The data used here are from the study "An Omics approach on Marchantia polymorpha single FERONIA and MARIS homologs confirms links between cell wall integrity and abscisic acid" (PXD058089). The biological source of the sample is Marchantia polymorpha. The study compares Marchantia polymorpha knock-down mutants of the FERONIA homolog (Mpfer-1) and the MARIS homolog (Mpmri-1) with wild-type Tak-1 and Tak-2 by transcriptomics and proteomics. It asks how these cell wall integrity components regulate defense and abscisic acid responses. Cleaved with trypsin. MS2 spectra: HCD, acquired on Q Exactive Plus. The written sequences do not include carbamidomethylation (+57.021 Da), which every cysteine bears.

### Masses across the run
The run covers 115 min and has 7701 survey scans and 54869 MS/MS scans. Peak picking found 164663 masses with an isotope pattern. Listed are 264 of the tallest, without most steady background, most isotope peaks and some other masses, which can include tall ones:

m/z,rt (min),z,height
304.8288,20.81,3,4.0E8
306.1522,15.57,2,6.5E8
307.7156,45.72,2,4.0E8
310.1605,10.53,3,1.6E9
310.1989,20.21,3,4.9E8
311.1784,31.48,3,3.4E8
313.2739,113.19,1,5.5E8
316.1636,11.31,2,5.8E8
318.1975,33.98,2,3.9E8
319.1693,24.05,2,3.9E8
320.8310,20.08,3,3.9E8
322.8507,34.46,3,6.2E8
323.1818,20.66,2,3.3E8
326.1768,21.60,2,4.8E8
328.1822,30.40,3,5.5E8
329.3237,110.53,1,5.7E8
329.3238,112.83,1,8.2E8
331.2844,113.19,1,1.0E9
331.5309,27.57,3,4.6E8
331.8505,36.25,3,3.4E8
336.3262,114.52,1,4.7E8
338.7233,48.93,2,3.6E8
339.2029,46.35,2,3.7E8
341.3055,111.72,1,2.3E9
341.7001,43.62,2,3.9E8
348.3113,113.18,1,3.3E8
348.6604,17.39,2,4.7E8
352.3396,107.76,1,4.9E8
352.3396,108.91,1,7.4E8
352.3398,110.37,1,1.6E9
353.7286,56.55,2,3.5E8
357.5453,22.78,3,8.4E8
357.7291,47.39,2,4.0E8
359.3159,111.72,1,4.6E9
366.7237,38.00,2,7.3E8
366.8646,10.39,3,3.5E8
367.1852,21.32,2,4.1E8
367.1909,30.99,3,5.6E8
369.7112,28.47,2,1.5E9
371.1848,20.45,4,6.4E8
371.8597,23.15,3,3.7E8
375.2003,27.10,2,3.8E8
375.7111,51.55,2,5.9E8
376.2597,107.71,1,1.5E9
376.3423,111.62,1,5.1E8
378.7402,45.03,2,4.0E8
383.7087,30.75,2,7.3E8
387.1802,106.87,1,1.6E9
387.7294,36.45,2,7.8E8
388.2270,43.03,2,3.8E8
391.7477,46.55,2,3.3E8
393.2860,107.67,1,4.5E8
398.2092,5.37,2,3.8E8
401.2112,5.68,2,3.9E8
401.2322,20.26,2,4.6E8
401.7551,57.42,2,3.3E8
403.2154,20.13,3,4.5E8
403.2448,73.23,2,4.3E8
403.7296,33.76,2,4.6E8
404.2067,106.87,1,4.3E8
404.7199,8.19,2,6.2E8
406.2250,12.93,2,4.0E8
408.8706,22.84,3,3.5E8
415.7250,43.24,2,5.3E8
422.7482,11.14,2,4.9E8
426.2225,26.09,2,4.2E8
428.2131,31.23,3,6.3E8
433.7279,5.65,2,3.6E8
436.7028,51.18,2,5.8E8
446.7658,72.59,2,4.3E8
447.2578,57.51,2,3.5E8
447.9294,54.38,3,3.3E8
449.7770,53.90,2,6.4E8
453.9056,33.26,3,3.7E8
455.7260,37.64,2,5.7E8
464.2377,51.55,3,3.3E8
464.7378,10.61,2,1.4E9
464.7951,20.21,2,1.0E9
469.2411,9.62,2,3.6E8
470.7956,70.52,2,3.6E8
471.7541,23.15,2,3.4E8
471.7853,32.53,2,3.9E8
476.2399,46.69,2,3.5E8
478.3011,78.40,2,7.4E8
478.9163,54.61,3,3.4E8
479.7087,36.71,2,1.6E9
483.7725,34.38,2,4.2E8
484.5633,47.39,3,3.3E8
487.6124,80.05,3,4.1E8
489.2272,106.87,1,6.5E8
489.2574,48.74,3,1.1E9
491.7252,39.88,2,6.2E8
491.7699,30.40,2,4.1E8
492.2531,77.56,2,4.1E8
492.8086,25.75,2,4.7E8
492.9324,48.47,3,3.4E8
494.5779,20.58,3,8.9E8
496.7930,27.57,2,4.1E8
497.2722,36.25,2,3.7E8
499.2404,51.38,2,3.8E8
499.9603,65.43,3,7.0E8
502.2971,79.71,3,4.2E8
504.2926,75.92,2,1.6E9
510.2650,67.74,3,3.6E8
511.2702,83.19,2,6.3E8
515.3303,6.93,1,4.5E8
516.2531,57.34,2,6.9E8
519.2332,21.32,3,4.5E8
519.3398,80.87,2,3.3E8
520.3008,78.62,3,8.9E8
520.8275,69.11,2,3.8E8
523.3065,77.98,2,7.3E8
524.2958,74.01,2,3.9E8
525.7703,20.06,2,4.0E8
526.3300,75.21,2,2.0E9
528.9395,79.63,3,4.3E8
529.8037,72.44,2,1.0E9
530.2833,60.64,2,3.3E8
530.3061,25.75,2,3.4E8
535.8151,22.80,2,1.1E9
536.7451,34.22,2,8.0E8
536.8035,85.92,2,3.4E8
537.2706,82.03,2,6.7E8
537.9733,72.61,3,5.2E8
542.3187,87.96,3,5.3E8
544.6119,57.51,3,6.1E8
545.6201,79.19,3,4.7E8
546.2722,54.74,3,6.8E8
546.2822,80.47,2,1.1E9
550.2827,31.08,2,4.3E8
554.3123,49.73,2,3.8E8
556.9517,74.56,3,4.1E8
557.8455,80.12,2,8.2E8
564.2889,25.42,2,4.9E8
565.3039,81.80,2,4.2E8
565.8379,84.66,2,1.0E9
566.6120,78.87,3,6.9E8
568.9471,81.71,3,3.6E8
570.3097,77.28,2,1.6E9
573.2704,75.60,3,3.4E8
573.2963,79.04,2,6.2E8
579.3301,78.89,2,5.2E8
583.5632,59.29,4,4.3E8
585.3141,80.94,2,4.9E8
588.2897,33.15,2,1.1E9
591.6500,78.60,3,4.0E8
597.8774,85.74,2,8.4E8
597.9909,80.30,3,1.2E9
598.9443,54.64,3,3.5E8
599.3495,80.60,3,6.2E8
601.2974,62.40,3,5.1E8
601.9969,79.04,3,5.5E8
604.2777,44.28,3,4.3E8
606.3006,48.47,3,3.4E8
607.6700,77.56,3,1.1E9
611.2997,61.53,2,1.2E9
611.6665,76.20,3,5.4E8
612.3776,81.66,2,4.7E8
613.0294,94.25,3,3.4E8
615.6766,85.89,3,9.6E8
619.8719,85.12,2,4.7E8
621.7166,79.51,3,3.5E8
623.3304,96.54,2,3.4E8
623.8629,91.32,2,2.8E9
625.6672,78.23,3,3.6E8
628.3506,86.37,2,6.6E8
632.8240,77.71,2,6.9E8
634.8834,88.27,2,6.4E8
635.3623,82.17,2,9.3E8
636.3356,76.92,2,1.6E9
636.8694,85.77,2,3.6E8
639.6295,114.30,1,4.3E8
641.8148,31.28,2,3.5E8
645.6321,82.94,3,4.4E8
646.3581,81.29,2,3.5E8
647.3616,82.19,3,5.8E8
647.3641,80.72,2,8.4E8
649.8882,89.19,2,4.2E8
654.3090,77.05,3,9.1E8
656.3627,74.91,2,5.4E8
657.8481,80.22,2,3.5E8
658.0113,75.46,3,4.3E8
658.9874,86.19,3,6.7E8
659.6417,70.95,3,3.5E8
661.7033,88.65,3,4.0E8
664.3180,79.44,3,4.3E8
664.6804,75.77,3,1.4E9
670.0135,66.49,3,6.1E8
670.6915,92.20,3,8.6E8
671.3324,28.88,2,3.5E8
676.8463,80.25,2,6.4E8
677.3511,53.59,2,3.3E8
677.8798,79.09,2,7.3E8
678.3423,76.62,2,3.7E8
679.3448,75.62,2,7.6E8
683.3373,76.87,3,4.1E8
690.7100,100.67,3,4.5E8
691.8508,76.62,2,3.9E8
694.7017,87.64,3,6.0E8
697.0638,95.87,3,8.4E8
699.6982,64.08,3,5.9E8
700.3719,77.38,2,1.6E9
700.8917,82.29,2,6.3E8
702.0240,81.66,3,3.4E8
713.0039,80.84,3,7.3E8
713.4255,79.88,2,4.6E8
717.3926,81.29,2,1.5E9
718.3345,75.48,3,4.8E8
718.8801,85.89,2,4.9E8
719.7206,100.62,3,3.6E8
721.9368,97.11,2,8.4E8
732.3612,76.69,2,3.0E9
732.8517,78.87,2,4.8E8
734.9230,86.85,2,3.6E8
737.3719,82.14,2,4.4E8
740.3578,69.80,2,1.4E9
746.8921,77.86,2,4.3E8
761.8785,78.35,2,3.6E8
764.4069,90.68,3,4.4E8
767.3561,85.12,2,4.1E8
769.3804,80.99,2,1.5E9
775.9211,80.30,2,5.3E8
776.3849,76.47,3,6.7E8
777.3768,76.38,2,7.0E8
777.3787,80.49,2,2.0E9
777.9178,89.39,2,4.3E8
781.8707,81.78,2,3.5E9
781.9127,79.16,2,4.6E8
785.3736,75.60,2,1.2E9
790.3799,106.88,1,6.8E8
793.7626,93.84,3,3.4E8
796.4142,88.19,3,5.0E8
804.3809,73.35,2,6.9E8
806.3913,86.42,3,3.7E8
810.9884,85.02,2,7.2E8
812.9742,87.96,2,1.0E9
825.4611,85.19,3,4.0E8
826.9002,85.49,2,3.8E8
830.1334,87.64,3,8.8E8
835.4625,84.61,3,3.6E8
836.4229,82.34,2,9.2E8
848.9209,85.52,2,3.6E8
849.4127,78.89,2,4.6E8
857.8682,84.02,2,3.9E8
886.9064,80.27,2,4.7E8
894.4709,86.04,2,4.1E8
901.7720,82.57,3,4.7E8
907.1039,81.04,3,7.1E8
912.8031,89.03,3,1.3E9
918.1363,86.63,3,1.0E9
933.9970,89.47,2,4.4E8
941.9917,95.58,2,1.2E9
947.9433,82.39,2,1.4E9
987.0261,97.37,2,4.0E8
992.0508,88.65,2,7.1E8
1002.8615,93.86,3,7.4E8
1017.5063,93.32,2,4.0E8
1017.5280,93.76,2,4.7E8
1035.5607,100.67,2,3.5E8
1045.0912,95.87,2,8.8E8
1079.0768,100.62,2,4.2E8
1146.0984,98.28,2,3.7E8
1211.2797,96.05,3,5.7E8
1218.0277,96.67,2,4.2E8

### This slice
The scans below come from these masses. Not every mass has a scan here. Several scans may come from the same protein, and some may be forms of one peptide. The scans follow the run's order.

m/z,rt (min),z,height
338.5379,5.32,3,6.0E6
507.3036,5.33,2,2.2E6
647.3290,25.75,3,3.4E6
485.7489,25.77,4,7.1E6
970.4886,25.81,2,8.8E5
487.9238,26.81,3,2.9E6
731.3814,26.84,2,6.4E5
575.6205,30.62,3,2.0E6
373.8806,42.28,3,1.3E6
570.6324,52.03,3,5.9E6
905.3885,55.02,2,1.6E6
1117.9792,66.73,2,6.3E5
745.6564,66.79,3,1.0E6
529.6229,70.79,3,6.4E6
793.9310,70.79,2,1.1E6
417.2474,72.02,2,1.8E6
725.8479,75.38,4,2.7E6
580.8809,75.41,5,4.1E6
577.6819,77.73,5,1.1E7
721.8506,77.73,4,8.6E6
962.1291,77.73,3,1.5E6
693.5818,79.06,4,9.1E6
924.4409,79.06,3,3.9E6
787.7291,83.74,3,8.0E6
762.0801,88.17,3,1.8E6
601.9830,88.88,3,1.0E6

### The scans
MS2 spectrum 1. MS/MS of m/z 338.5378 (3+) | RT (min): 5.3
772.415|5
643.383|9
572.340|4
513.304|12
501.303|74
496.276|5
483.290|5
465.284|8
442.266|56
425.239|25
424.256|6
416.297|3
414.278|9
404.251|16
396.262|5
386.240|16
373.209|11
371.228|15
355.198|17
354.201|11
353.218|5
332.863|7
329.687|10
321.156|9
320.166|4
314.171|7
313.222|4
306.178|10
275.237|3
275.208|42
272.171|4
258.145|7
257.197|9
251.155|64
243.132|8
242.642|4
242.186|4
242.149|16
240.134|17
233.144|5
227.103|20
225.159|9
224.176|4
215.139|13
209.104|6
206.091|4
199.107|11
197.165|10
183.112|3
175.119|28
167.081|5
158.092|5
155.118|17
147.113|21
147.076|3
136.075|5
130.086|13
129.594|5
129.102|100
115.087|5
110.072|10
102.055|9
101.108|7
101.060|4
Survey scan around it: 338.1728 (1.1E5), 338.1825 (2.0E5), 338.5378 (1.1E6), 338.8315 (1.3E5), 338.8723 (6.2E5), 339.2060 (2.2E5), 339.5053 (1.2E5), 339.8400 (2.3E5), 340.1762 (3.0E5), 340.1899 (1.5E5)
Top candidate: KLEAAPEKK
Conf.: almost certain
From: LysM domain-containing protein (AXG93_4448s1050, A0A176VD03)
Identified fragments:
- y1, 147.113
- y2, 275.208
- y3, 404.251
- y4, 501.303
- y4(2+), 251.155
- y5, 572.340
- y6, 643.383
- y7, 772.415
- y7(3+), 258.145
- b2, 242.186
- b3, 371.228
- b4, 442.266
- b5, 513.304
- y1-H2O, 129.102
- y1-NH3, 130.086
- y2-H2O, 257.197
- y2-NH3(2+), 129.594
- y3-H2O, 386.240
- y4-H2O, 483.290
- y4-H2O(2+), 242.149
- y4-NH3(2+), 242.642
- b2-H2O, 224.176
- b2-NH3, 225.159
- b3-H2O, 353.218
- b3-NH3, 354.201
- b4-H2O, 424.256
- b4-NH3, 425.239
- b5-NH3, 496.276
- a1, 101.108
- prec-NH3(3+), 332.863
- PE-CO internal, 199.107
- LE-CO internal, 215.139
- PE internal, 227.103
- AAP internal, 240.134
- LE internal, 243.132
- LEA internal, 314.171
- PEK internal, 355.198
- imm E, 102.055

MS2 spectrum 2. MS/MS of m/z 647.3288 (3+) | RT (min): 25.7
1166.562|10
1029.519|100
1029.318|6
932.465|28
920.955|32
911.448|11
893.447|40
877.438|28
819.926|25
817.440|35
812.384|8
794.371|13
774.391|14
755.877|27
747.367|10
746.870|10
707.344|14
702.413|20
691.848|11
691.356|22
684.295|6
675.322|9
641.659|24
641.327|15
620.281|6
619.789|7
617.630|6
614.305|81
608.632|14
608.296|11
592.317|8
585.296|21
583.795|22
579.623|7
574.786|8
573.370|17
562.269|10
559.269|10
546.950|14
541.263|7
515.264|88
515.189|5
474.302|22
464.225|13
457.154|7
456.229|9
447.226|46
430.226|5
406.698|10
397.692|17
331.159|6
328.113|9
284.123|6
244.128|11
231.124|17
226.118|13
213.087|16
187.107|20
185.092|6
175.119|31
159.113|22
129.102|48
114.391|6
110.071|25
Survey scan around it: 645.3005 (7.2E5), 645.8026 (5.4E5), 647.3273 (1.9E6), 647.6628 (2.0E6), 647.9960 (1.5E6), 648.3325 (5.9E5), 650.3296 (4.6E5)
Top candidate: VSDKESKHPDDEVTVVR
Conf.: almost certain
From: LysM domain-containing protein (AXG93_4448s1050, A0A176VD03)
Identified fragments:
- y1, 175.119
- y4, 474.302
- y5, 573.370
- y6, 702.413
- y7, 817.440
- y8, 932.465
- y9, 1029.519
- y9(2+), 515.264
- y10(2+), 583.795
- y12(2+), 691.356
- y13(2+), 755.877
- y14(2+), 819.926
- y14(3+), 546.950
- y15(2+), 877.438
- y15(3+), 585.296
- y16(2+), 920.955
- y16(3+), 614.305
- b2, 187.107
- b4, 430.226
- b5, 559.269
- b7, 774.391
- b8, 911.448
- b8(2+), 456.229
- b10(2+), 562.269
- b11(2+), 619.789
- y10-H2O(2+), 574.786
- y13-H2O(2+), 746.870
- y13-NH3(2+), 747.367
- b3-H2O, 284.123
- b5-H2O, 541.263
- b8-H2O, 893.447
- b8-H2O(2+), 447.226
- a2, 159.113
- prec-H2O(3+), 641.327
- prec-NH3(3+), 641.659
- PD-CO internal, 185.092
- PD internal, 213.087
- DK internal, 244.128
- PDD internal, 328.113
- SDK internal, 331.159
- PDDE internal, 457.154
- imm H, 110.071

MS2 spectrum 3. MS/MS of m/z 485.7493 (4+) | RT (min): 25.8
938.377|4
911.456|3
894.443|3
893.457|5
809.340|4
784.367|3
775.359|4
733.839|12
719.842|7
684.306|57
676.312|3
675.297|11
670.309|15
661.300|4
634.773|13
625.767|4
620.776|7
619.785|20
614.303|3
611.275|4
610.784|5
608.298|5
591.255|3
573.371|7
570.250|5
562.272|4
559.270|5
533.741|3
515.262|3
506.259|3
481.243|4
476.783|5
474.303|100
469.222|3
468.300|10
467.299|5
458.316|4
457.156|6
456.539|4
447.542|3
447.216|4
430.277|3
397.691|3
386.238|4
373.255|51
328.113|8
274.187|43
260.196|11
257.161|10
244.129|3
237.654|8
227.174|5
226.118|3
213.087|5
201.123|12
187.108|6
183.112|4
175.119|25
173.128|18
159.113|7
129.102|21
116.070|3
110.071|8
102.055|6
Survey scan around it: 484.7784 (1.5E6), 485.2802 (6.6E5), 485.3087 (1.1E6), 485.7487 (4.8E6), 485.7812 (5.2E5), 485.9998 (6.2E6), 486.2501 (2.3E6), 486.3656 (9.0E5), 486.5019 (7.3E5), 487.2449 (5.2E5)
Same neutral mass as scan 2, in a different charge state and at about the same time. The peaks in common include scan 2's b8, b10(2+), b11(2+), y1, y4, y5, y9(2+) and y16(3+).
Top candidate: VSDKESKHPDDEVTVVR
Conf.: almost certain
From: LysM domain-containing protein (AXG93_4448s1050, A0A176VD03)
Identified fragments:
- y1, 175.119
- y2, 274.187
- y3, 373.255
- y4, 474.303
- y4(2+), 237.654
- y5, 573.371
- y9(2+), 515.262
- y16(3+), 614.303
- b2, 187.108
- b5, 559.270
- b8, 911.456
- b10(2+), 562.272
- b11(2+), 619.785
- b12(2+), 684.306
- b12(3+), 456.539
- b13(2+), 733.839
- b14(2+), 784.367
- y2-NH3, 257.161
- y9-H2O(2+), 506.259
- b11-H2O(2+), 610.784
- b11-NH3(2+), 611.275
- b12-H2O(2+), 675.297
- b14-H2O(2+), 775.359
- a2, 159.113
- prec-H2O(4+), 481.243
- VT-CO internal, 173.128
- VT-H2O internal, 183.112
- VT internal, 201.123
- PD internal, 213.087
- DK internal, 244.129
- PDD internal, 328.113
- PDDE internal, 457.156
- imm E, 102.055
- imm H, 110.071

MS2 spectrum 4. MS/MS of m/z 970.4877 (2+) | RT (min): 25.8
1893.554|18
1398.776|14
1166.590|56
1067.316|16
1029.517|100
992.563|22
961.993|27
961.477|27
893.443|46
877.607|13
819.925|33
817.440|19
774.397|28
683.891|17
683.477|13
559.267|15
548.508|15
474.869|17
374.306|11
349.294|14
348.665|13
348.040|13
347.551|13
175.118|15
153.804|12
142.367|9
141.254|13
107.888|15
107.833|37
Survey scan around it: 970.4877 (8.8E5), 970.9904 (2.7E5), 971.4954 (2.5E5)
The same neutral mass as scan 2, at another charge and at about the same time. Recurring here: scan 2's b5, b7, y1, y7, y9 and y14(2+).
Top candidate: VSDKESKHPDDEVTVVR
Conf.: highly likely
From: LysM domain-containing protein (AXG93_4448s1050, A0A176VD03)
Identified fragments:
- y1, 175.118
- y7, 817.440
- y9, 1029.517
- y10, 1166.590
- y14(2+), 819.925
- b5, 559.267
- b7, 774.397
- b8-H2O, 893.443
- prec-H2O(2+), 961.477

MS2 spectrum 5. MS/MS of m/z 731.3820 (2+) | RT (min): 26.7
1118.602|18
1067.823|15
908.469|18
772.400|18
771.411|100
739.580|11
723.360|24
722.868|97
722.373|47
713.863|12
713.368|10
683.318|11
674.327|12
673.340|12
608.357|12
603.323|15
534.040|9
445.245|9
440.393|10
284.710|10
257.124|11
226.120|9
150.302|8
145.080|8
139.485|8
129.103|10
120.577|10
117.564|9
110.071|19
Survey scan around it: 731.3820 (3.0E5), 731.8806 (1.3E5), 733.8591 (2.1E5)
Top candidate: QQSPLHPAVNQSR
Conf.: highly likely
From: LysM domain-containing protein (AXG93_4448s1050, A0A176VD03)
Identified fragments:
- y5, 603.323
- y7, 771.411
- y8, 908.469
- y10, 1118.602
- b2, 257.124
- b6-H2O, 673.340
- b6-NH3, 674.327
- prec-H2O(2+), 722.373
- prec-NH3(2+), 722.868
- imm H, 110.071

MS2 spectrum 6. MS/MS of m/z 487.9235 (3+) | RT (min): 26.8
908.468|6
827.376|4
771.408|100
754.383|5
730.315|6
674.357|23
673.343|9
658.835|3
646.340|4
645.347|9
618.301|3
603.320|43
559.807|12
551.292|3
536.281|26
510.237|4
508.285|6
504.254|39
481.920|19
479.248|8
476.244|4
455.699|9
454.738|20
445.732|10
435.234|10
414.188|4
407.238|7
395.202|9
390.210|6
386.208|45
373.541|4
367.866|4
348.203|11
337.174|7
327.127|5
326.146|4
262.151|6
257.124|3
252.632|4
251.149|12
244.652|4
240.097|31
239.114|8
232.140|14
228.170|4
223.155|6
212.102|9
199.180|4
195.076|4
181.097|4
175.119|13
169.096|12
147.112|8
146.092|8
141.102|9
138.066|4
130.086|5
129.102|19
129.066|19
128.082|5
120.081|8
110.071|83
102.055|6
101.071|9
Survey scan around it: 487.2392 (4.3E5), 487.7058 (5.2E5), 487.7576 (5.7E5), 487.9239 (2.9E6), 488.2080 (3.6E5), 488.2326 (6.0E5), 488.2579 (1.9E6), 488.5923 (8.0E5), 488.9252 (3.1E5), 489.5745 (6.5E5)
The same neutral mass as scan 5, in a different charge state and at about the same time. Shared peaks include scan 5's b2, y5, y7 and y8.
Top candidate: QQSPLHPAVNQSR
Conf.: almost certain
From: LysM domain-containing protein (AXG93_4448s1050, A0A176VD03)
Identified fragments:
- y1, 175.119
- y2, 262.151
- y3, 390.210
- y4, 504.254
- y4(2+), 252.632
- y5, 603.320
- y6, 674.357
- y7, 771.408
- y7(2+), 386.208
- y8, 908.468
- y8(2+), 454.738
- y10(2+), 559.807
- y10(3+), 373.541
- b2, 257.124
- y7-NH3, 754.383
- y8-H2O(2+), 445.732
- y10-NH3(2+), 551.292
- y12-NH3(2+), 658.835
- b2-H2O, 239.114
- b2-NH3, 240.097
- b3-H2O, 326.146
- b3-NH3, 327.127
- b5-H2O, 536.281
- b6-H2O, 673.343
- b6-H2O(2+), 337.174
- a1, 101.071
- prec-H2O(3+), 481.920
- PA-CO internal, 141.102
- PA internal, 169.096
- LH-CO internal, 223.155
- LH internal, 251.149
- PLH internal, 348.203
- SPLH internal, 435.234
- imm H, 110.071

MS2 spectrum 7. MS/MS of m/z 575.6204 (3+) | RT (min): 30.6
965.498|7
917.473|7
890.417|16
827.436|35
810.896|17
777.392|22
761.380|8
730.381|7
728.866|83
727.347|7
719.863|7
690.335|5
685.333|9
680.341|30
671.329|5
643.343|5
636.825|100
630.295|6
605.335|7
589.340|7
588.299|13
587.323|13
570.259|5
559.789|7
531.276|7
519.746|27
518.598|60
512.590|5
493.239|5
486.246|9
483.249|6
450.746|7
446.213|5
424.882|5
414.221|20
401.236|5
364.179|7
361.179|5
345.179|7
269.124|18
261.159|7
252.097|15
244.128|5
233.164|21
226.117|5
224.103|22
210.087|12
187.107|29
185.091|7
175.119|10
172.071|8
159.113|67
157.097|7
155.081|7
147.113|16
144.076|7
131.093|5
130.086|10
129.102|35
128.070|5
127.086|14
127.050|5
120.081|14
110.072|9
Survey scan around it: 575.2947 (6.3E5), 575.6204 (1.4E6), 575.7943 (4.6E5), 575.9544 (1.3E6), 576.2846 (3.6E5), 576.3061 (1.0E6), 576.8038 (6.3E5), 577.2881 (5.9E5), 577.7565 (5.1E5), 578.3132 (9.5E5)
Top candidate: NGPPSPGGPHPSSQGPVR
Conf.: almost certain
From: LysM domain-containing protein (AXG93_4448s1050, A0A176VD03)
Identified fragments:
- y1, 175.119
- y7, 730.381
- y8, 827.436
- y8(2+), 414.221
- y10(2+), 531.276
- y11(2+), 559.789
- y12(2+), 588.299
- y13(2+), 636.825
- y14(2+), 680.341
- y15(2+), 728.866
- y15(3+), 486.246
- y16(2+), 777.392
- y16(3+), 518.598
- b2, 172.071
- b3, 269.124
- y14-H2O(2+), 671.329
- y15-H2O(2+), 719.863
- b3-NH3, 252.097
- a2, 144.076
- GP-CO internal, 127.086
- GP internal, 155.081
- PS-CO internal, 157.097
- PS internal, 185.091
- PGGPH internal, 446.213
- PPSPGG internal, 493.239
- imm H, 110.072

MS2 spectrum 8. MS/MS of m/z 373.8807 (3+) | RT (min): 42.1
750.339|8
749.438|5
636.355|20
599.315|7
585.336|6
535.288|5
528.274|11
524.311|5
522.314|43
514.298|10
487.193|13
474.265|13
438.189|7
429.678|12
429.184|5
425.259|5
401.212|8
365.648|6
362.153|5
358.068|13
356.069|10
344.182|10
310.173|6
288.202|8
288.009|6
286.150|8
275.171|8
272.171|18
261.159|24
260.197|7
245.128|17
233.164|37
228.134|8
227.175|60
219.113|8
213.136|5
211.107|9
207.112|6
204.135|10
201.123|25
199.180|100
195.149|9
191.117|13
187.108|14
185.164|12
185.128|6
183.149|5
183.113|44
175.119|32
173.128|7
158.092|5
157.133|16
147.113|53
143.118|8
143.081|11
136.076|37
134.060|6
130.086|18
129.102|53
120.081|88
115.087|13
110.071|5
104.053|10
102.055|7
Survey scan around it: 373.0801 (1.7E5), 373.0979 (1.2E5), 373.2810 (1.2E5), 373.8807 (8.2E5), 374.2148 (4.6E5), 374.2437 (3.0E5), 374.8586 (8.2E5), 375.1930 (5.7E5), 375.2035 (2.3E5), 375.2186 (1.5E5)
Top candidate: EVAALNPHIR
Conf.: almost certain
From: LysM domain-containing protein (AXG93_4448s1050, A0A176VD03)
Identified fragments:
- y1, 175.119
- y2, 288.202
- y3, 425.259
- y3(2+), 213.136
- y4, 522.314
- y5, 636.355
- y6, 749.438
- y1-NH3, 158.092
- b2-H2O, 211.107
- a1, 102.055
- a2, 201.123
- imm H, 110.071

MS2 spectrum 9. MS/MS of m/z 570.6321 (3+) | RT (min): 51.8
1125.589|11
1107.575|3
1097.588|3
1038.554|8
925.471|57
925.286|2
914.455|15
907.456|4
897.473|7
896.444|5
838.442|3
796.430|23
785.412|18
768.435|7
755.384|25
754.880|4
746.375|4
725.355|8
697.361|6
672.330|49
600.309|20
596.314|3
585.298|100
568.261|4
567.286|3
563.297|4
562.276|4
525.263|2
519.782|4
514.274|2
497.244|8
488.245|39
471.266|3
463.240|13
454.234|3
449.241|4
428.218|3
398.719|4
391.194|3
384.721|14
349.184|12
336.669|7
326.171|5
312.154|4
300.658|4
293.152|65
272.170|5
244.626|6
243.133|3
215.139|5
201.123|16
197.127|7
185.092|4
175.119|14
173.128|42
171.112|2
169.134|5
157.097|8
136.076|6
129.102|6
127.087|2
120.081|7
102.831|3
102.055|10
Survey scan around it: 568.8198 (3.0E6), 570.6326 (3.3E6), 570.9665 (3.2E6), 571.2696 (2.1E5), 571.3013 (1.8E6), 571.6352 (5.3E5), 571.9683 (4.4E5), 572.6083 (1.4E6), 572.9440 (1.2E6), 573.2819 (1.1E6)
Top candidate: SINREPVELSPPSER
Conf.: almost certain
From: LysM domain-containing protein (AXG93_4448s1050, A0A176VD03)
Identified fragments:
- y1, 175.119
- y3, 391.194
- y4, 488.245
- y4(2+), 244.626
- y5, 585.298
- y5(2+), 293.152
- y6, 672.330
- y6(2+), 336.669
- y7, 785.412
- y8, 914.455
- y13(2+), 755.384
- b2, 201.123
- b4, 471.266
- b5, 600.309
- b5(2+), 300.658
- b6, 697.361
- b6(2+), 349.184
- b7, 796.430
- b7(2+), 398.719
- b8, 925.471
- b8(2+), 463.240
- b9, 1038.554
- b9(2+), 519.782
- b10, 1125.589
- b10(2+), 563.297
- y5-H2O, 567.286
- y8-H2O, 896.444
- y13-H2O(2+), 746.375
- b8-H2O, 907.456
- b10-H2O, 1107.575
- a2, 173.128
- a7, 768.435
- a8, 897.473
- a10, 1097.588
- SP-CO internal, 157.097
- PV-CO internal, 169.134
- SP internal, 185.092
- PV internal, 197.127
- EL-CO internal, 215.139
- EL internal, 243.133
- EPV internal, 326.171
- NREP internal, 497.244
- imm E, 102.055

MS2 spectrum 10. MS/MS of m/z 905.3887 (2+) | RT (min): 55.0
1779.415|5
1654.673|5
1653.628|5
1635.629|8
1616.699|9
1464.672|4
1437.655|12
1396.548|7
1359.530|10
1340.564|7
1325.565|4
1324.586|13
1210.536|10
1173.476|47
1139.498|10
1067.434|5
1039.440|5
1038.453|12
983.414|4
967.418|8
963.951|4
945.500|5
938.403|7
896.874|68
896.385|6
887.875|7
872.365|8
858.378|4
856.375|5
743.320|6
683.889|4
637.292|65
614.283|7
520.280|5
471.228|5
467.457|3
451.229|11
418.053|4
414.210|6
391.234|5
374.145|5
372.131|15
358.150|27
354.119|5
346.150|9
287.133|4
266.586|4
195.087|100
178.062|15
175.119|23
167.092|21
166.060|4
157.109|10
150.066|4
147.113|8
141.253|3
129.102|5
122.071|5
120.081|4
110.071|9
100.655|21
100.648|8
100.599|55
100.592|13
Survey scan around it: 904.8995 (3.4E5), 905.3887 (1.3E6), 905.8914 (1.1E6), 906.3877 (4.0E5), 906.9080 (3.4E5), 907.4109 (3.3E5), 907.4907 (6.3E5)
Top candidate: RQEAEEEWDGEFER
Conf.: almost certain
From: LysM domain-containing protein (AXG93_4448s1050, A0A176VD03)
Identified fragments:
- y1, 175.119
- y3, 451.229
- y5, 637.292
- y7, 938.403
- y8, 1067.434
- y11, 1396.548
- y13, 1653.628
- b3, 414.210
- b5, 614.283
- b6, 743.320
- b7, 872.365
- b9, 1173.476
- b11, 1359.530
- b13, 1635.629
- y1-H2O, 157.109
- y2-NH3, 287.133
- prec-H2O(2+), 896.385
- prec-NH3(2+), 896.874
- imm F, 120.081
Likely interfering peptide: GHYLNATAGTCEEM[Oxidation]LK (2+), giving y1 147.113, b2 195.087, b3 358.150, b4 471.228, y8 983.414, y12 1340.564

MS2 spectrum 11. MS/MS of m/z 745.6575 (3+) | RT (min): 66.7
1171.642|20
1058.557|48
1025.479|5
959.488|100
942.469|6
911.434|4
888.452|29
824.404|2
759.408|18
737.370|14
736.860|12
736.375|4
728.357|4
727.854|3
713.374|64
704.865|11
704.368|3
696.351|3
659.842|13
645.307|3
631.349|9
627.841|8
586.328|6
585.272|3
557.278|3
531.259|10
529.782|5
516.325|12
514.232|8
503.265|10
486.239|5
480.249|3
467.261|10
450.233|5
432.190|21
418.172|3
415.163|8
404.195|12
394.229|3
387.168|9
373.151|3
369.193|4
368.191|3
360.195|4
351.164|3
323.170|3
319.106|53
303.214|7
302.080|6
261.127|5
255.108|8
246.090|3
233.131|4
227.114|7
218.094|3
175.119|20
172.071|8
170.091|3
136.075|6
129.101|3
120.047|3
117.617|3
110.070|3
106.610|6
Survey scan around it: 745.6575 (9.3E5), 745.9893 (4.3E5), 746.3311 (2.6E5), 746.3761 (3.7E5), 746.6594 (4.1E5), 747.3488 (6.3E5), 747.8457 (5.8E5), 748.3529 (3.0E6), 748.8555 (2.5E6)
Top candidate: NMNASASEQNYNSSPGFFNR
Conf.: highly likely
From: LysM domain-containing protein (AXG93_4448s1050, A0A176VD03)
Identified fragments:
- y1, 175.119
- y6, 737.370
- y6(2+), 369.193
- y7, 824.404
- y8, 911.434
- y9, 1025.479
- b2, 246.090
- y7-NH3(2+), 404.195
- a2, 218.094
- imm Y, 136.075

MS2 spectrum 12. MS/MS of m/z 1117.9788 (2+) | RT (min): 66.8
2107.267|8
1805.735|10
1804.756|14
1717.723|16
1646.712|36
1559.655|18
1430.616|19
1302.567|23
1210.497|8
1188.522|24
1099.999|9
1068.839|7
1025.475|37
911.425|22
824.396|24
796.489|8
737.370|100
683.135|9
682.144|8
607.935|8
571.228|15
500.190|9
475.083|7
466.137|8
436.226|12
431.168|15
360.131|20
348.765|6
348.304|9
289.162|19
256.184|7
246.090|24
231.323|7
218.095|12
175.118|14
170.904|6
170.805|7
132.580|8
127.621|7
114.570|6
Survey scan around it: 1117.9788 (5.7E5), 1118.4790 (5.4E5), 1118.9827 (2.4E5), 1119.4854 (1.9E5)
The same neutral mass as scan 11, at another charge and at about the same time. Shared peaks include scan 11's b2, y1, y6, y7, y8 and y9.
Top candidate: NMNASASEQNYNSSPGFFNR
Conf.: almost certain
From: LysM domain-containing protein (AXG93_4448s1050, A0A176VD03)
Identified fragments:
- y1, 175.118
- y2, 289.162
- y3, 436.226
- y6, 737.370
- y7, 824.396
- y8, 911.425
- y9, 1025.475
- y10, 1188.522
- y11, 1302.567
- y12, 1430.616
- y13, 1559.655
- y14, 1646.712
- y15, 1717.723
- y16, 1804.756
- b2, 246.090
- b3, 360.131
- b4, 431.168
- b11, 1210.497
- b5-H2O, 500.190
- b6-H2O, 571.228
- a2, 218.095

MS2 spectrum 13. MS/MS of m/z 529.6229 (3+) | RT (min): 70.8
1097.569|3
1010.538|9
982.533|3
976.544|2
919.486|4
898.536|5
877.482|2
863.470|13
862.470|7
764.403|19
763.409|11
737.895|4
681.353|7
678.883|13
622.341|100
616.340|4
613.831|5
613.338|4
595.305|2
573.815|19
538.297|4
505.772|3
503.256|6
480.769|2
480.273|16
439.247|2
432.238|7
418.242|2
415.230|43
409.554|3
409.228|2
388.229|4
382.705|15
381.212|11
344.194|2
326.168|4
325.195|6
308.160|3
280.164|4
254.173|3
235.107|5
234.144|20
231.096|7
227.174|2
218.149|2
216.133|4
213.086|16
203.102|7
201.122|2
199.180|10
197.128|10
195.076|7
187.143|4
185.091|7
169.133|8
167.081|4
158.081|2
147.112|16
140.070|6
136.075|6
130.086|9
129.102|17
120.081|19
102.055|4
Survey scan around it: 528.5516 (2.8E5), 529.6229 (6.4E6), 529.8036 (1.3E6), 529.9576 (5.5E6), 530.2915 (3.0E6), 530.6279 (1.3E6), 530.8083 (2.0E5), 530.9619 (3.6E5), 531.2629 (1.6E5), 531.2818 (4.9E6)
Top candidate: ETLPARPLNDVFSK
Conf.: almost certain
From: LysM domain-containing protein (AXG93_4448s1050, A0A176VD03)
Identified fragments:
- y1, 147.112
- y2, 234.144
- y3, 381.212
- y5, 595.305
- y8, 919.486
- y9(2+), 538.297
- y10(2+), 573.815
- y11(2+), 622.341
- y11(3+), 415.230
- y12(2+), 678.883
- b2, 231.096
- y1-H2O, 129.102
- y1-NH3, 130.086
- y2-H2O, 216.133
- y11-H2O(2+), 613.338
- y11-NH3(2+), 613.831
- b2-H2O, 213.086
- b3-H2O, 326.168
- a1, 102.055
- a2, 203.102
- FS internal, 235.107
- PAR internal, 325.195
- imm F, 120.081

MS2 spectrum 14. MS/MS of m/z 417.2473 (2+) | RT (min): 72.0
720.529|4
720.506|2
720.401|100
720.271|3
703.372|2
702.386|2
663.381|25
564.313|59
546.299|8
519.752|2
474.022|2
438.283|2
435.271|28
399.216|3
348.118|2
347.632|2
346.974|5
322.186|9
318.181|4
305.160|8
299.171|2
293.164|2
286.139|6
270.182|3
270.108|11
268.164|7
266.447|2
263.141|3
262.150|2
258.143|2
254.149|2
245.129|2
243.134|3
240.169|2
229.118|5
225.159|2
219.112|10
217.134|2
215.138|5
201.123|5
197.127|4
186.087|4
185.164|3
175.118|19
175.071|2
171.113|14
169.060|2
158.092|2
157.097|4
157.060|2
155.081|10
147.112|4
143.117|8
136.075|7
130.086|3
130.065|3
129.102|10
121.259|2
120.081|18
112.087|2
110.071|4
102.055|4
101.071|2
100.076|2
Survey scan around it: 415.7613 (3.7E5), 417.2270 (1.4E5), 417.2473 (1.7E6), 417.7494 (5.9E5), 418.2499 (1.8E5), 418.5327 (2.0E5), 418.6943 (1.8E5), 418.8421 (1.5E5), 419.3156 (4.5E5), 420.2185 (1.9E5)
Top candidate: LGVEIFR
Conf.: almost certain
From: 7,8-dihydroneopterin aldolase (MARPO_0109s0052, A0A2R6WCQ3)
Identified fragments:
- y1, 175.118
- y2, 322.186
- y3, 435.271
- y4, 564.313
- y5, 663.381
- y6, 720.401
- b2, 171.113
- b3, 270.182
- y1-NH3, 158.092
- y2-NH3, 305.160
- y4-H2O, 546.299
- y6-H2O, 702.386
- y6-NH3, 703.372
- a2, 143.117
- GV-CO internal, 129.102
- GV internal, 157.097
- VE-CO internal, 201.123
- EI-CO internal, 215.138
- VE internal, 229.118
- EI internal, 243.134
- GVE internal, 286.139
- imm E, 102.055
- imm R-NH3, 112.087
- imm F, 120.081

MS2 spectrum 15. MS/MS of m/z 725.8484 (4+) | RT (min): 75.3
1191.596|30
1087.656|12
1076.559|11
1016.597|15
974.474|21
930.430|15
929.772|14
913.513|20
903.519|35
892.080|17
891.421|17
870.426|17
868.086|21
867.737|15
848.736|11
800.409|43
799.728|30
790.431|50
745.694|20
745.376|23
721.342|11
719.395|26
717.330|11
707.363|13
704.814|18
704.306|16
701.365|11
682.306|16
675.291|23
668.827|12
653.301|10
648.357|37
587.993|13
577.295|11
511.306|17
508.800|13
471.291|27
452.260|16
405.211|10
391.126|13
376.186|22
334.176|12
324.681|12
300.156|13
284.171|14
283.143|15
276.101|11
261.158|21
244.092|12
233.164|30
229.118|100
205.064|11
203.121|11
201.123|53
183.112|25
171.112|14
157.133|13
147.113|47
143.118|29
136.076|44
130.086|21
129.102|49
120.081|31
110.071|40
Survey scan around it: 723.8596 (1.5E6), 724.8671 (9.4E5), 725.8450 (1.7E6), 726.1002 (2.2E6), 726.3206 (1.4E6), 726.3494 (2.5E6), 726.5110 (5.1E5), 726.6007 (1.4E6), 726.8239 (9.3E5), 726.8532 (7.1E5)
Top candidate: LDAGM[Oxidation]YDENDTKDDTLAILAAHGAVHK
Conf.: almost certain
From: LysM domain-containing protein (AXG93_4448s1050, A0A176VD03)
Identified fragments:
- y1, 147.113
- y2, 284.171
- y5, 511.306
- y6, 648.357
- y6(2+), 324.681
- y7, 719.395
- y8, 790.431
- y9, 903.519
- y9(2+), 452.260
- y10, 1016.597
- y10(2+), 508.800
- y21(3+), 745.376
- y22(3+), 799.728
- y23(3+), 848.736
- y24(3+), 867.737
- y25(3+), 891.421
- y26(3+), 929.772
- b2, 229.118
- b3, 300.156
- y1-H2O, 129.102
- y1-NH3, 130.086
- a2, 201.123
- prec-H2O(4+), 721.342
- AV-CO internal, 143.118
- AV internal, 171.112
- GM[Oxidation] internal, 205.064
- EN internal, 244.092
- AGM[Oxidation] internal, 276.101
- DAGM[Oxidation] internal, 391.126
- imm H, 110.071
- imm Y, 136.076

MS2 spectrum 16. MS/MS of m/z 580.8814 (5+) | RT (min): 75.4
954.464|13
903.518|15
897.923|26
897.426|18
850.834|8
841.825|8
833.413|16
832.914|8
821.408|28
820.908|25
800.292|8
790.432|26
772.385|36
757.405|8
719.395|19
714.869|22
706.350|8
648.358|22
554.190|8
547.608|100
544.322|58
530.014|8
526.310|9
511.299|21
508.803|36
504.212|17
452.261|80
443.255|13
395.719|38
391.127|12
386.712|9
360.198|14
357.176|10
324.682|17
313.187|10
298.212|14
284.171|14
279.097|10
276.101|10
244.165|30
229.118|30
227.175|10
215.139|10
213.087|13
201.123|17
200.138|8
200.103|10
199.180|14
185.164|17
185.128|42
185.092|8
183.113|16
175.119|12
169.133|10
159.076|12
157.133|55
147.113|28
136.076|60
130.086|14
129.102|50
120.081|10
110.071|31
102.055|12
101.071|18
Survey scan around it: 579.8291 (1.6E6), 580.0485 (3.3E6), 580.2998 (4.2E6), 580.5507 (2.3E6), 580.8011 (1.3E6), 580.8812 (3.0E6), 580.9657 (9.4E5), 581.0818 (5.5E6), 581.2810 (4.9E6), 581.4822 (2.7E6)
Same neutral mass as scan 15, in a different charge state and at about the same time. The peaks in common include that scan's y5, y6, y6(2+), y7, y8, y9, y9(2+) and y10(2+).
Top candidate: LDAGM[Oxidation]YDENDTKDDTLAILAAHGAVHK
Conf.: almost certain
From: LysM domain-containing protein (AXG93_4448s1050, A0A176VD03)
Identified fragments:
- y1, 147.113
- y2, 284.171
- y5, 511.299
- y6, 648.358
- y6(2+), 324.682
- y7, 719.395
- y7(2+), 360.198
- y8, 790.432
- y8(2+), 395.719
- y9, 903.518
- y9(2+), 452.261
- y10(2+), 508.803
- y11(2+), 544.322
- b2, 229.118
- b4, 357.176
- b5, 504.212
- b15(2+), 850.834
- y1-H2O, 129.102
- y1-NH3, 130.086
- y15-H2O(2+), 757.405
- b15-H2O(2+), 841.825
- a2, 201.123
- LA-CO internal, 157.133
- LA internal, 185.128
- IL-CO internal, 199.180
- TL internal, 215.139
- IL internal, 227.175
- AGM[Oxidation] internal, 276.101
- YD internal, 279.097
- LAI internal, 298.212
- DAGM[Oxidation] internal, 391.127
- imm E, 102.055
- imm H, 110.071
- imm Y, 136.076

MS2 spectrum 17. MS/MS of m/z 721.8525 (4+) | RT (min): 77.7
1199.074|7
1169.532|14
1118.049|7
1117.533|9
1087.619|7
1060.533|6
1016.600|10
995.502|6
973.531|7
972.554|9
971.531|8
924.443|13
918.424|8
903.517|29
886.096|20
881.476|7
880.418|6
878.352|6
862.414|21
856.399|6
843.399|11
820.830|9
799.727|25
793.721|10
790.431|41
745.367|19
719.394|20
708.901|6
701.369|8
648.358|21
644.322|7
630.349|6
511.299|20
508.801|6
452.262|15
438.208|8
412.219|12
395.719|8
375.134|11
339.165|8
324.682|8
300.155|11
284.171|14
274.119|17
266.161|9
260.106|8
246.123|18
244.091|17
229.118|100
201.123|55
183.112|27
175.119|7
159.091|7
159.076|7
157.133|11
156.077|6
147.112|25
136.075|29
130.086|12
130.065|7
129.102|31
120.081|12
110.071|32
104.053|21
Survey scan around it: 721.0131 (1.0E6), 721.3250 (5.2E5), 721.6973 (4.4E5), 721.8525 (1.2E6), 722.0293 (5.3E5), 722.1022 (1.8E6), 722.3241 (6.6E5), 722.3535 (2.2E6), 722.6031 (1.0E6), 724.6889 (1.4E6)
Against scan 15, this peptide measures about 15.98 Da lighter. Recurring here: scan 15's y7, y8, y9, y9(2+), y10, y10(2+), y21(3+) and y22(3+). Moved by the same mass, divided by the ion's charge: that scan's y23(3+) to 843.399, y24(3+) to 862.414, y25(3+) to 886.096, y26(3+) to 924.443.
Top candidate: LDAGMYDENDTKDDTLAILAAHGAVHK
Conf.: almost certain
From: LysM domain-containing protein (AXG93_4448s1050, A0A176VD03)
Identified fragments:
- y1, 147.112
- y2, 284.171
- y5, 511.299
- y6, 648.358
- y6(2+), 324.682
- y7, 719.394
- y8, 790.431
- y8(2+), 395.719
- y9, 903.517
- y9(2+), 452.262
- y10, 1016.600
- y10(2+), 508.801
- y14(2+), 708.901
- y21(3+), 745.367
- y22(3+), 799.727
- y23(3+), 843.399
- y24(3+), 862.414
- y25(3+), 886.096
- y26(3+), 924.443
- b2, 229.118
- b3, 300.155
- y1-H2O, 129.102
- y1-NH3, 130.086
- y2-H2O, 266.161
- b4-H2O, 339.165
- a2, 201.123
- EN internal, 244.091
- AGM internal, 260.106
- DAGM internal, 375.134
- imm M, 104.053
- imm H, 110.071
- imm Y, 136.075

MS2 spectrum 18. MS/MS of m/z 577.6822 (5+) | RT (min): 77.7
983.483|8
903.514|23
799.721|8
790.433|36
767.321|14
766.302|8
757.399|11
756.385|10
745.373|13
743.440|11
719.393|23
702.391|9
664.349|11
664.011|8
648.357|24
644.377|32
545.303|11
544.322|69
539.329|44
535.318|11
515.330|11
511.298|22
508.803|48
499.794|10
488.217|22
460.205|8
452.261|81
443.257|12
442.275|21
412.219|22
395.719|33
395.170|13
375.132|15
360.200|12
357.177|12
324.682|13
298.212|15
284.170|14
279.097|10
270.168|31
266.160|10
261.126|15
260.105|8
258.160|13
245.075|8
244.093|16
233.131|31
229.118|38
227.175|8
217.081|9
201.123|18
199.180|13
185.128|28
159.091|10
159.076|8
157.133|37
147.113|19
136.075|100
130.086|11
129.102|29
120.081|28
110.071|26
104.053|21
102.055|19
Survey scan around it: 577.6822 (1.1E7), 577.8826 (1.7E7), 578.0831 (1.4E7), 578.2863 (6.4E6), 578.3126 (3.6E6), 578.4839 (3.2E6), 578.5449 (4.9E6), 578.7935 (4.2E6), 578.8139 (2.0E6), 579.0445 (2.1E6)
The same neutral mass as scan 17, at another charge and at about the same time. Recurring here: that scan's y7, y8, y8(2+), y9, y9(2+), y10(2+), y21(3+) and y22(3+).
Top candidate: LDAGMYDENDTKDDTLAILAAHGAVHK
Conf.: almost certain
From: LysM domain-containing protein (AXG93_4448s1050, A0A176VD03)
Identified fragments:
- y1, 147.113
- y2, 284.170
- y5, 511.298
- y6, 648.357
- y6(2+), 324.682
- y7, 719.393
- y7(2+), 360.200
- y8, 790.433
- y8(2+), 395.719
- y9, 903.514
- y9(2+), 452.261
- y10(2+), 508.803
- y11(2+), 544.322
- y19(3+), 664.011
- y21(3+), 745.373
- y22(3+), 799.721
- b2, 229.118
- b4, 357.177
- b5, 488.217
- b7, 766.302
- y1-H2O, 129.102
- y1-NH3, 130.086
- y2-H2O, 266.160
- a2, 201.123
- LA-CO internal, 157.133
- LA internal, 185.128
- IL-CO internal, 199.180
- DT internal, 217.081
- IL internal, 227.175
- EN internal, 244.093
- DE internal, 245.075
- AGM internal, 260.105
- YD internal, 279.097
- LAI internal, 298.212
- DAGM internal, 375.132
- DTKD internal, 460.205
- imm E, 102.055
- imm M, 104.053
- imm H, 110.071
- imm Y, 136.075
- y19(3+) iso1, 664.349

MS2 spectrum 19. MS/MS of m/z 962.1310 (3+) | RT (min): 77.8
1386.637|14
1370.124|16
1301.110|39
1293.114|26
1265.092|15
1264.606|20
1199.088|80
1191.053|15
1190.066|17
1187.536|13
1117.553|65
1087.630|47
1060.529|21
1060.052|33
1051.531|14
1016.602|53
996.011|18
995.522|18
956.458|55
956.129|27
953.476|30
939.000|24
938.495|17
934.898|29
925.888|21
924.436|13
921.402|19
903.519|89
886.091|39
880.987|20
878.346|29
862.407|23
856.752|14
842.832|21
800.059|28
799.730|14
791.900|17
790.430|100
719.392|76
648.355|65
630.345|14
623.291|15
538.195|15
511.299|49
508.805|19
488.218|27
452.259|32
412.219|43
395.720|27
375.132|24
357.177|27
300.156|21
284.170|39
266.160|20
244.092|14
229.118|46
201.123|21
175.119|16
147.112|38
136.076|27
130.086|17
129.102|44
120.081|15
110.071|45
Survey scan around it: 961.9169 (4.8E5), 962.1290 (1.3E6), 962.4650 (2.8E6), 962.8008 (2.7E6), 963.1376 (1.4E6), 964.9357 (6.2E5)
Same neutral mass as scan 18, in a different charge state and at about the same time. The peaks in common include that scan's y5, y6, y7, y8, y8(2+), y9, y9(2+) and y10(2+).
Top candidate: LDAGMYDENDTKDDTLAILAAHGAVHK
Conf.: almost certain
From: LysM domain-containing protein (AXG93_4448s1050, A0A176VD03)
Identified fragments:
- y1, 147.112
- y2, 284.170
- y5, 511.299
- y6, 648.355
- y7, 719.392
- y8, 790.430
- y8(2+), 395.720
- y9, 903.519
- y9(2+), 452.259
- y10, 1016.602
- y10(2+), 508.805
- y11, 1087.630
- y17(2+), 880.987
- y18(2+), 938.495
- y19(2+), 995.522
- y20(2+), 1060.052
- y21(2+), 1117.553
- y22(2+), 1199.088
- y23(2+), 1264.606
- y24(2+), 1293.114
- y25(3+), 886.091
- y26(3+), 924.436
- b2, 229.118
- b3, 300.156
- b4, 357.177
- b5, 488.218
- b15(2+), 842.832
- b17(2+), 934.898
- b22(2+), 1187.536
- b25(2+), 1301.110
- y1-H2O, 129.102
- y1-NH3, 130.086
- y2-H2O, 266.160
- y20-NH3(2+), 1051.531
- y22-H2O(2+), 1190.066
- b17-H2O(2+), 925.888
- a2, 201.123
- prec-H2O(3+), 956.129
- prec-NH3(3+), 956.458
- EN internal, 244.092
- DAGM internal, 375.132
- imm H, 110.071
- imm Y, 136.076
- y18(2+) iso1, 939.000

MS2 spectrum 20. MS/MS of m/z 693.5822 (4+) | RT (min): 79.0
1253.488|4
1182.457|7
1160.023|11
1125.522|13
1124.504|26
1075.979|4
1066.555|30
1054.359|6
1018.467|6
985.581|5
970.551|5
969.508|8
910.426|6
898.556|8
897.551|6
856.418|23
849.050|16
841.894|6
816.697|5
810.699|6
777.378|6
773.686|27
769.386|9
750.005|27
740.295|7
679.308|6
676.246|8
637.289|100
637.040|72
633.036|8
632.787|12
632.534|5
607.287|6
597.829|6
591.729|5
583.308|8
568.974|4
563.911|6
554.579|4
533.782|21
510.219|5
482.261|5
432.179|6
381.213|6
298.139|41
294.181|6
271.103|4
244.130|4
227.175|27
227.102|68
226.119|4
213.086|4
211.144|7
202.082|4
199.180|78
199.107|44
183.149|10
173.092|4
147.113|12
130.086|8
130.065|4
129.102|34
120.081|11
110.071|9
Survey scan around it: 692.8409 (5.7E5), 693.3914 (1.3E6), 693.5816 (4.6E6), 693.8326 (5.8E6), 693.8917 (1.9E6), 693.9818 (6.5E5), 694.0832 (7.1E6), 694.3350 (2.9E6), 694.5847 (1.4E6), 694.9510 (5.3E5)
Top candidate: LLPEAPDSEHEDEDKPLSWTTSFK
Conf.: almost certain
From: LysM domain-containing protein (AXG93_4448s1050, A0A176VD03)
Identified fragments:
- y1, 147.113
- y2, 294.181
- y3, 381.213
- y4, 482.261
- y5, 583.308
- y6, 769.386
- y7, 856.418
- y8, 969.508
- y9, 1066.555
- y9(2+), 533.782
- y10(2+), 597.829
- y13(2+), 777.378
- y14(2+), 841.894
- y15(2+), 910.426
- y15(3+), 607.287
- y17(2+), 1018.467
- y17(3+), 679.308
- y18(2+), 1075.979
- y19(2+), 1124.504
- y19(3+), 750.005
- y20(2+), 1160.023
- y20(3+), 773.686
- y21(3+), 816.697
- y22(3+), 849.050
- y22(4+), 637.040
- b2, 227.175
- y1-H2O, 129.102
- y1-NH3, 130.086
- a2, 199.180
- LP-CO internal, 183.149
- PE-CO internal, 199.107
- LP internal, 211.144
- PD internal, 213.086
- PE internal, 227.102
- DK internal, 244.130
- PEA internal, 298.139
- PEAPD internal, 510.219
- imm H, 110.071
- imm F, 120.081
- y22(4+) iso1, 637.289

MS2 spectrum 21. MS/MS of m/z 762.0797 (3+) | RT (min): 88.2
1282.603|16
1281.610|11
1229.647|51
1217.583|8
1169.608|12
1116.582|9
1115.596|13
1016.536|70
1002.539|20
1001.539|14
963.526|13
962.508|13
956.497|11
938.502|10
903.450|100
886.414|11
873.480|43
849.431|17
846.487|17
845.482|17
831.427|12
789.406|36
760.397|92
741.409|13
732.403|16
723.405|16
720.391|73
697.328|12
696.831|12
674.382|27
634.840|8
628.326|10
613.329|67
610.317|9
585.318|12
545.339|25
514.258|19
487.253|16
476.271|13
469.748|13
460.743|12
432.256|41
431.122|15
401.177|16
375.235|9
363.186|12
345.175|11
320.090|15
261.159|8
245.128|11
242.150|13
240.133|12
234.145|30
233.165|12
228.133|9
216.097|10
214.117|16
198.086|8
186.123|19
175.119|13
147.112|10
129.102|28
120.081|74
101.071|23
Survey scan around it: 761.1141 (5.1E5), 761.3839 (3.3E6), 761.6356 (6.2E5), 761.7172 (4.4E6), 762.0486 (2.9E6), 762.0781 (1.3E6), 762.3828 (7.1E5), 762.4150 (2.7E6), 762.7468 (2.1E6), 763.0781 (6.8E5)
Top candidate: EKQELLNTVNVLNDEIGSLR
Conf.: almost certain
From: Kinesin motor domain-containing protein (AXG93_638s1310, A0A176W645)
Identified fragments:
- y1, 175.119
- y3, 375.235
- y4, 432.256
- y5, 545.339
- y6, 674.382
- y7, 789.406
- y8, 903.450
- y9, 1016.536
- y10, 1115.596
- y11, 1229.647
- b5, 628.326
- b6, 741.409
- b8, 956.497
- b10, 1169.608
- b10(2+), 585.318
- b11(2+), 634.840
- y8-NH3, 886.414
- b2-H2O, 240.133
- b5-H2O, 610.317
- b6-H2O, 723.405
- b8-H2O, 938.502
- b8-H2O(2+), 469.748
- imm Q, 101.071

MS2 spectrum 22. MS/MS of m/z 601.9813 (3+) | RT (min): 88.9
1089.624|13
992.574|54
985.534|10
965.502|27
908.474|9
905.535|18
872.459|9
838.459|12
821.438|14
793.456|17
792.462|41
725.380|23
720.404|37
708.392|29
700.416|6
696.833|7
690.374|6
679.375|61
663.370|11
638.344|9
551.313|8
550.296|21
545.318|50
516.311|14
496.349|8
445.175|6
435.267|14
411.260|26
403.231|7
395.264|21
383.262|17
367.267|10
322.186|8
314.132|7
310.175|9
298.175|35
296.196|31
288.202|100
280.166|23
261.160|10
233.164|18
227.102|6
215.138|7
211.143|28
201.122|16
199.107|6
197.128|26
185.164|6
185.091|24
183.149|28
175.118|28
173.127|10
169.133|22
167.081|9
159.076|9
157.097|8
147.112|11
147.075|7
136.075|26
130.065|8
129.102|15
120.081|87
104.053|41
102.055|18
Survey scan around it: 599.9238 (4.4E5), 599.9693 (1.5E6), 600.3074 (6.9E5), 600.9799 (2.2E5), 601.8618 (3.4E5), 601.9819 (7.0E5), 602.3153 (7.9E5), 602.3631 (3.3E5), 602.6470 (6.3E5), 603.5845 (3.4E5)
Top candidate: PVVVPSEMGSTGLDIFR
Conf.: almost certain
From: LysM domain-containing protein (AXG93_4448s1050, A0A176VD03)
Identified fragments:
- y1, 175.118
- y2, 322.186
- y3, 435.267
- y4, 550.296
- y6, 720.404
- y8, 908.474
- y9, 965.502
- b2, 197.128
- b3, 296.196
- b4, 395.264
- b7, 708.392
- y13-NH3(2+), 696.833
- b7-H2O, 690.374
- a2, 169.133
- a4, 367.267
- PSE internal, 314.132
- PSEM internal, 445.175
- imm E, 102.055
- imm M, 104.053
- imm F, 120.081

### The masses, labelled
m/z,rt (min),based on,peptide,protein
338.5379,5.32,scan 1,KLEAAPEKK,LysM domain-containing protein (A0A176VD03)
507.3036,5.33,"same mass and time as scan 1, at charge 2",KLEAAPEKK,LysM domain-containing protein (A0A176VD03)
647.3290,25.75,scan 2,VSDKESKHPDDEVTVVR,LysM domain-containing protein (A0A176VD03)
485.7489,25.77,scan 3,VSDKESKHPDDEVTVVR,LysM domain-containing protein (A0A176VD03)
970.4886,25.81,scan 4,VSDKESKHPDDEVTVVR,LysM domain-containing protein (A0A176VD03)
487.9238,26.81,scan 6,QQSPLHPAVNQSR,LysM domain-containing protein (A0A176VD03)
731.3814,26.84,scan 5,QQSPLHPAVNQSR,LysM domain-containing protein (A0A176VD03)
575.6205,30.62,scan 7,NGPPSPGGPHPSSQGPVR,LysM domain-containing protein (A0A176VD03)
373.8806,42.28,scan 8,EVAALNPHIR,LysM domain-containing protein (A0A176VD03)
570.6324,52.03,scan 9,SINREPVELSPPSER,LysM domain-containing protein (A0A176VD03)
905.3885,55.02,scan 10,RQEAEEEWDGEFER,LysM domain-containing protein (A0A176VD03)
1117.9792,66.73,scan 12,NMNASASEQNYNSSPGFFNR,LysM domain-containing protein (A0A176VD03)
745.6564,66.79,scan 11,NMNASASEQNYNSSPGFFNR,LysM domain-containing protein (A0A176VD03)
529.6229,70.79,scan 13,ETLPARPLNDVFSK,LysM domain-containing protein (A0A176VD03)
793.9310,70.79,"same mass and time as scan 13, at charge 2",ETLPARPLNDVFSK,LysM domain-containing protein (A0A176VD03)
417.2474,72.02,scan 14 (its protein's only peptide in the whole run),LGVEIFR,"7,8-dihydroneopterin aldolase (A0A2R6WCQ3) (rests on one peptide)"
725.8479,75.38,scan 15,LDAGM[Oxidation]YDENDTKDDTLAILAAHGAVHK,LysM domain-containing protein (A0A176VD03)
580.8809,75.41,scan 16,LDAGM[Oxidation]YDENDTKDDTLAILAAHGAVHK,LysM domain-containing protein (A0A176VD03)
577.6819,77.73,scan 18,LDAGMYDENDTKDDTLAILAAHGAVHK,LysM domain-containing protein (A0A176VD03)
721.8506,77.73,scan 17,LDAGMYDENDTKDDTLAILAAHGAVHK,LysM domain-containing protein (A0A176VD03)
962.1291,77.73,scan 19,LDAGMYDENDTKDDTLAILAAHGAVHK,LysM domain-containing protein (A0A176VD03)
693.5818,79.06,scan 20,LLPEAPDSEHEDEDKPLSWTTSFK,LysM domain-containing protein (A0A176VD03)
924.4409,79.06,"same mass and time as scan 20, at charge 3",LLPEAPDSEHEDEDKPLSWTTSFK,LysM domain-containing protein (A0A176VD03)
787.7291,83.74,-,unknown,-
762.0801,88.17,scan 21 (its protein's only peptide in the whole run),EKQELLNTVNVLNDEIGSLR,Kinesin motor domain-containing protein (A0A176W645) (rests on one peptide)
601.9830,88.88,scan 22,PVVVPSEMGSTGLDIFR,LysM domain-containing protein (A0A176VD03)

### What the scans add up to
- Scans 1, 2, 3, 4, 5, 6, 7, 8, 9, 10, 11, 12, 13, 15, 16, 17, 18, 19, 20 and 22: 12 peptides of LysM domain-containing protein (AXG93_4448s1050, A0A176VD03). These scans cover residues 297-328, 416-424, 543-566, 812-826, 886-898, 942-958, 1007-1020, 1053-1072, 1303-1319, 1516-1542 and 1737-1746 of its 1783 residues.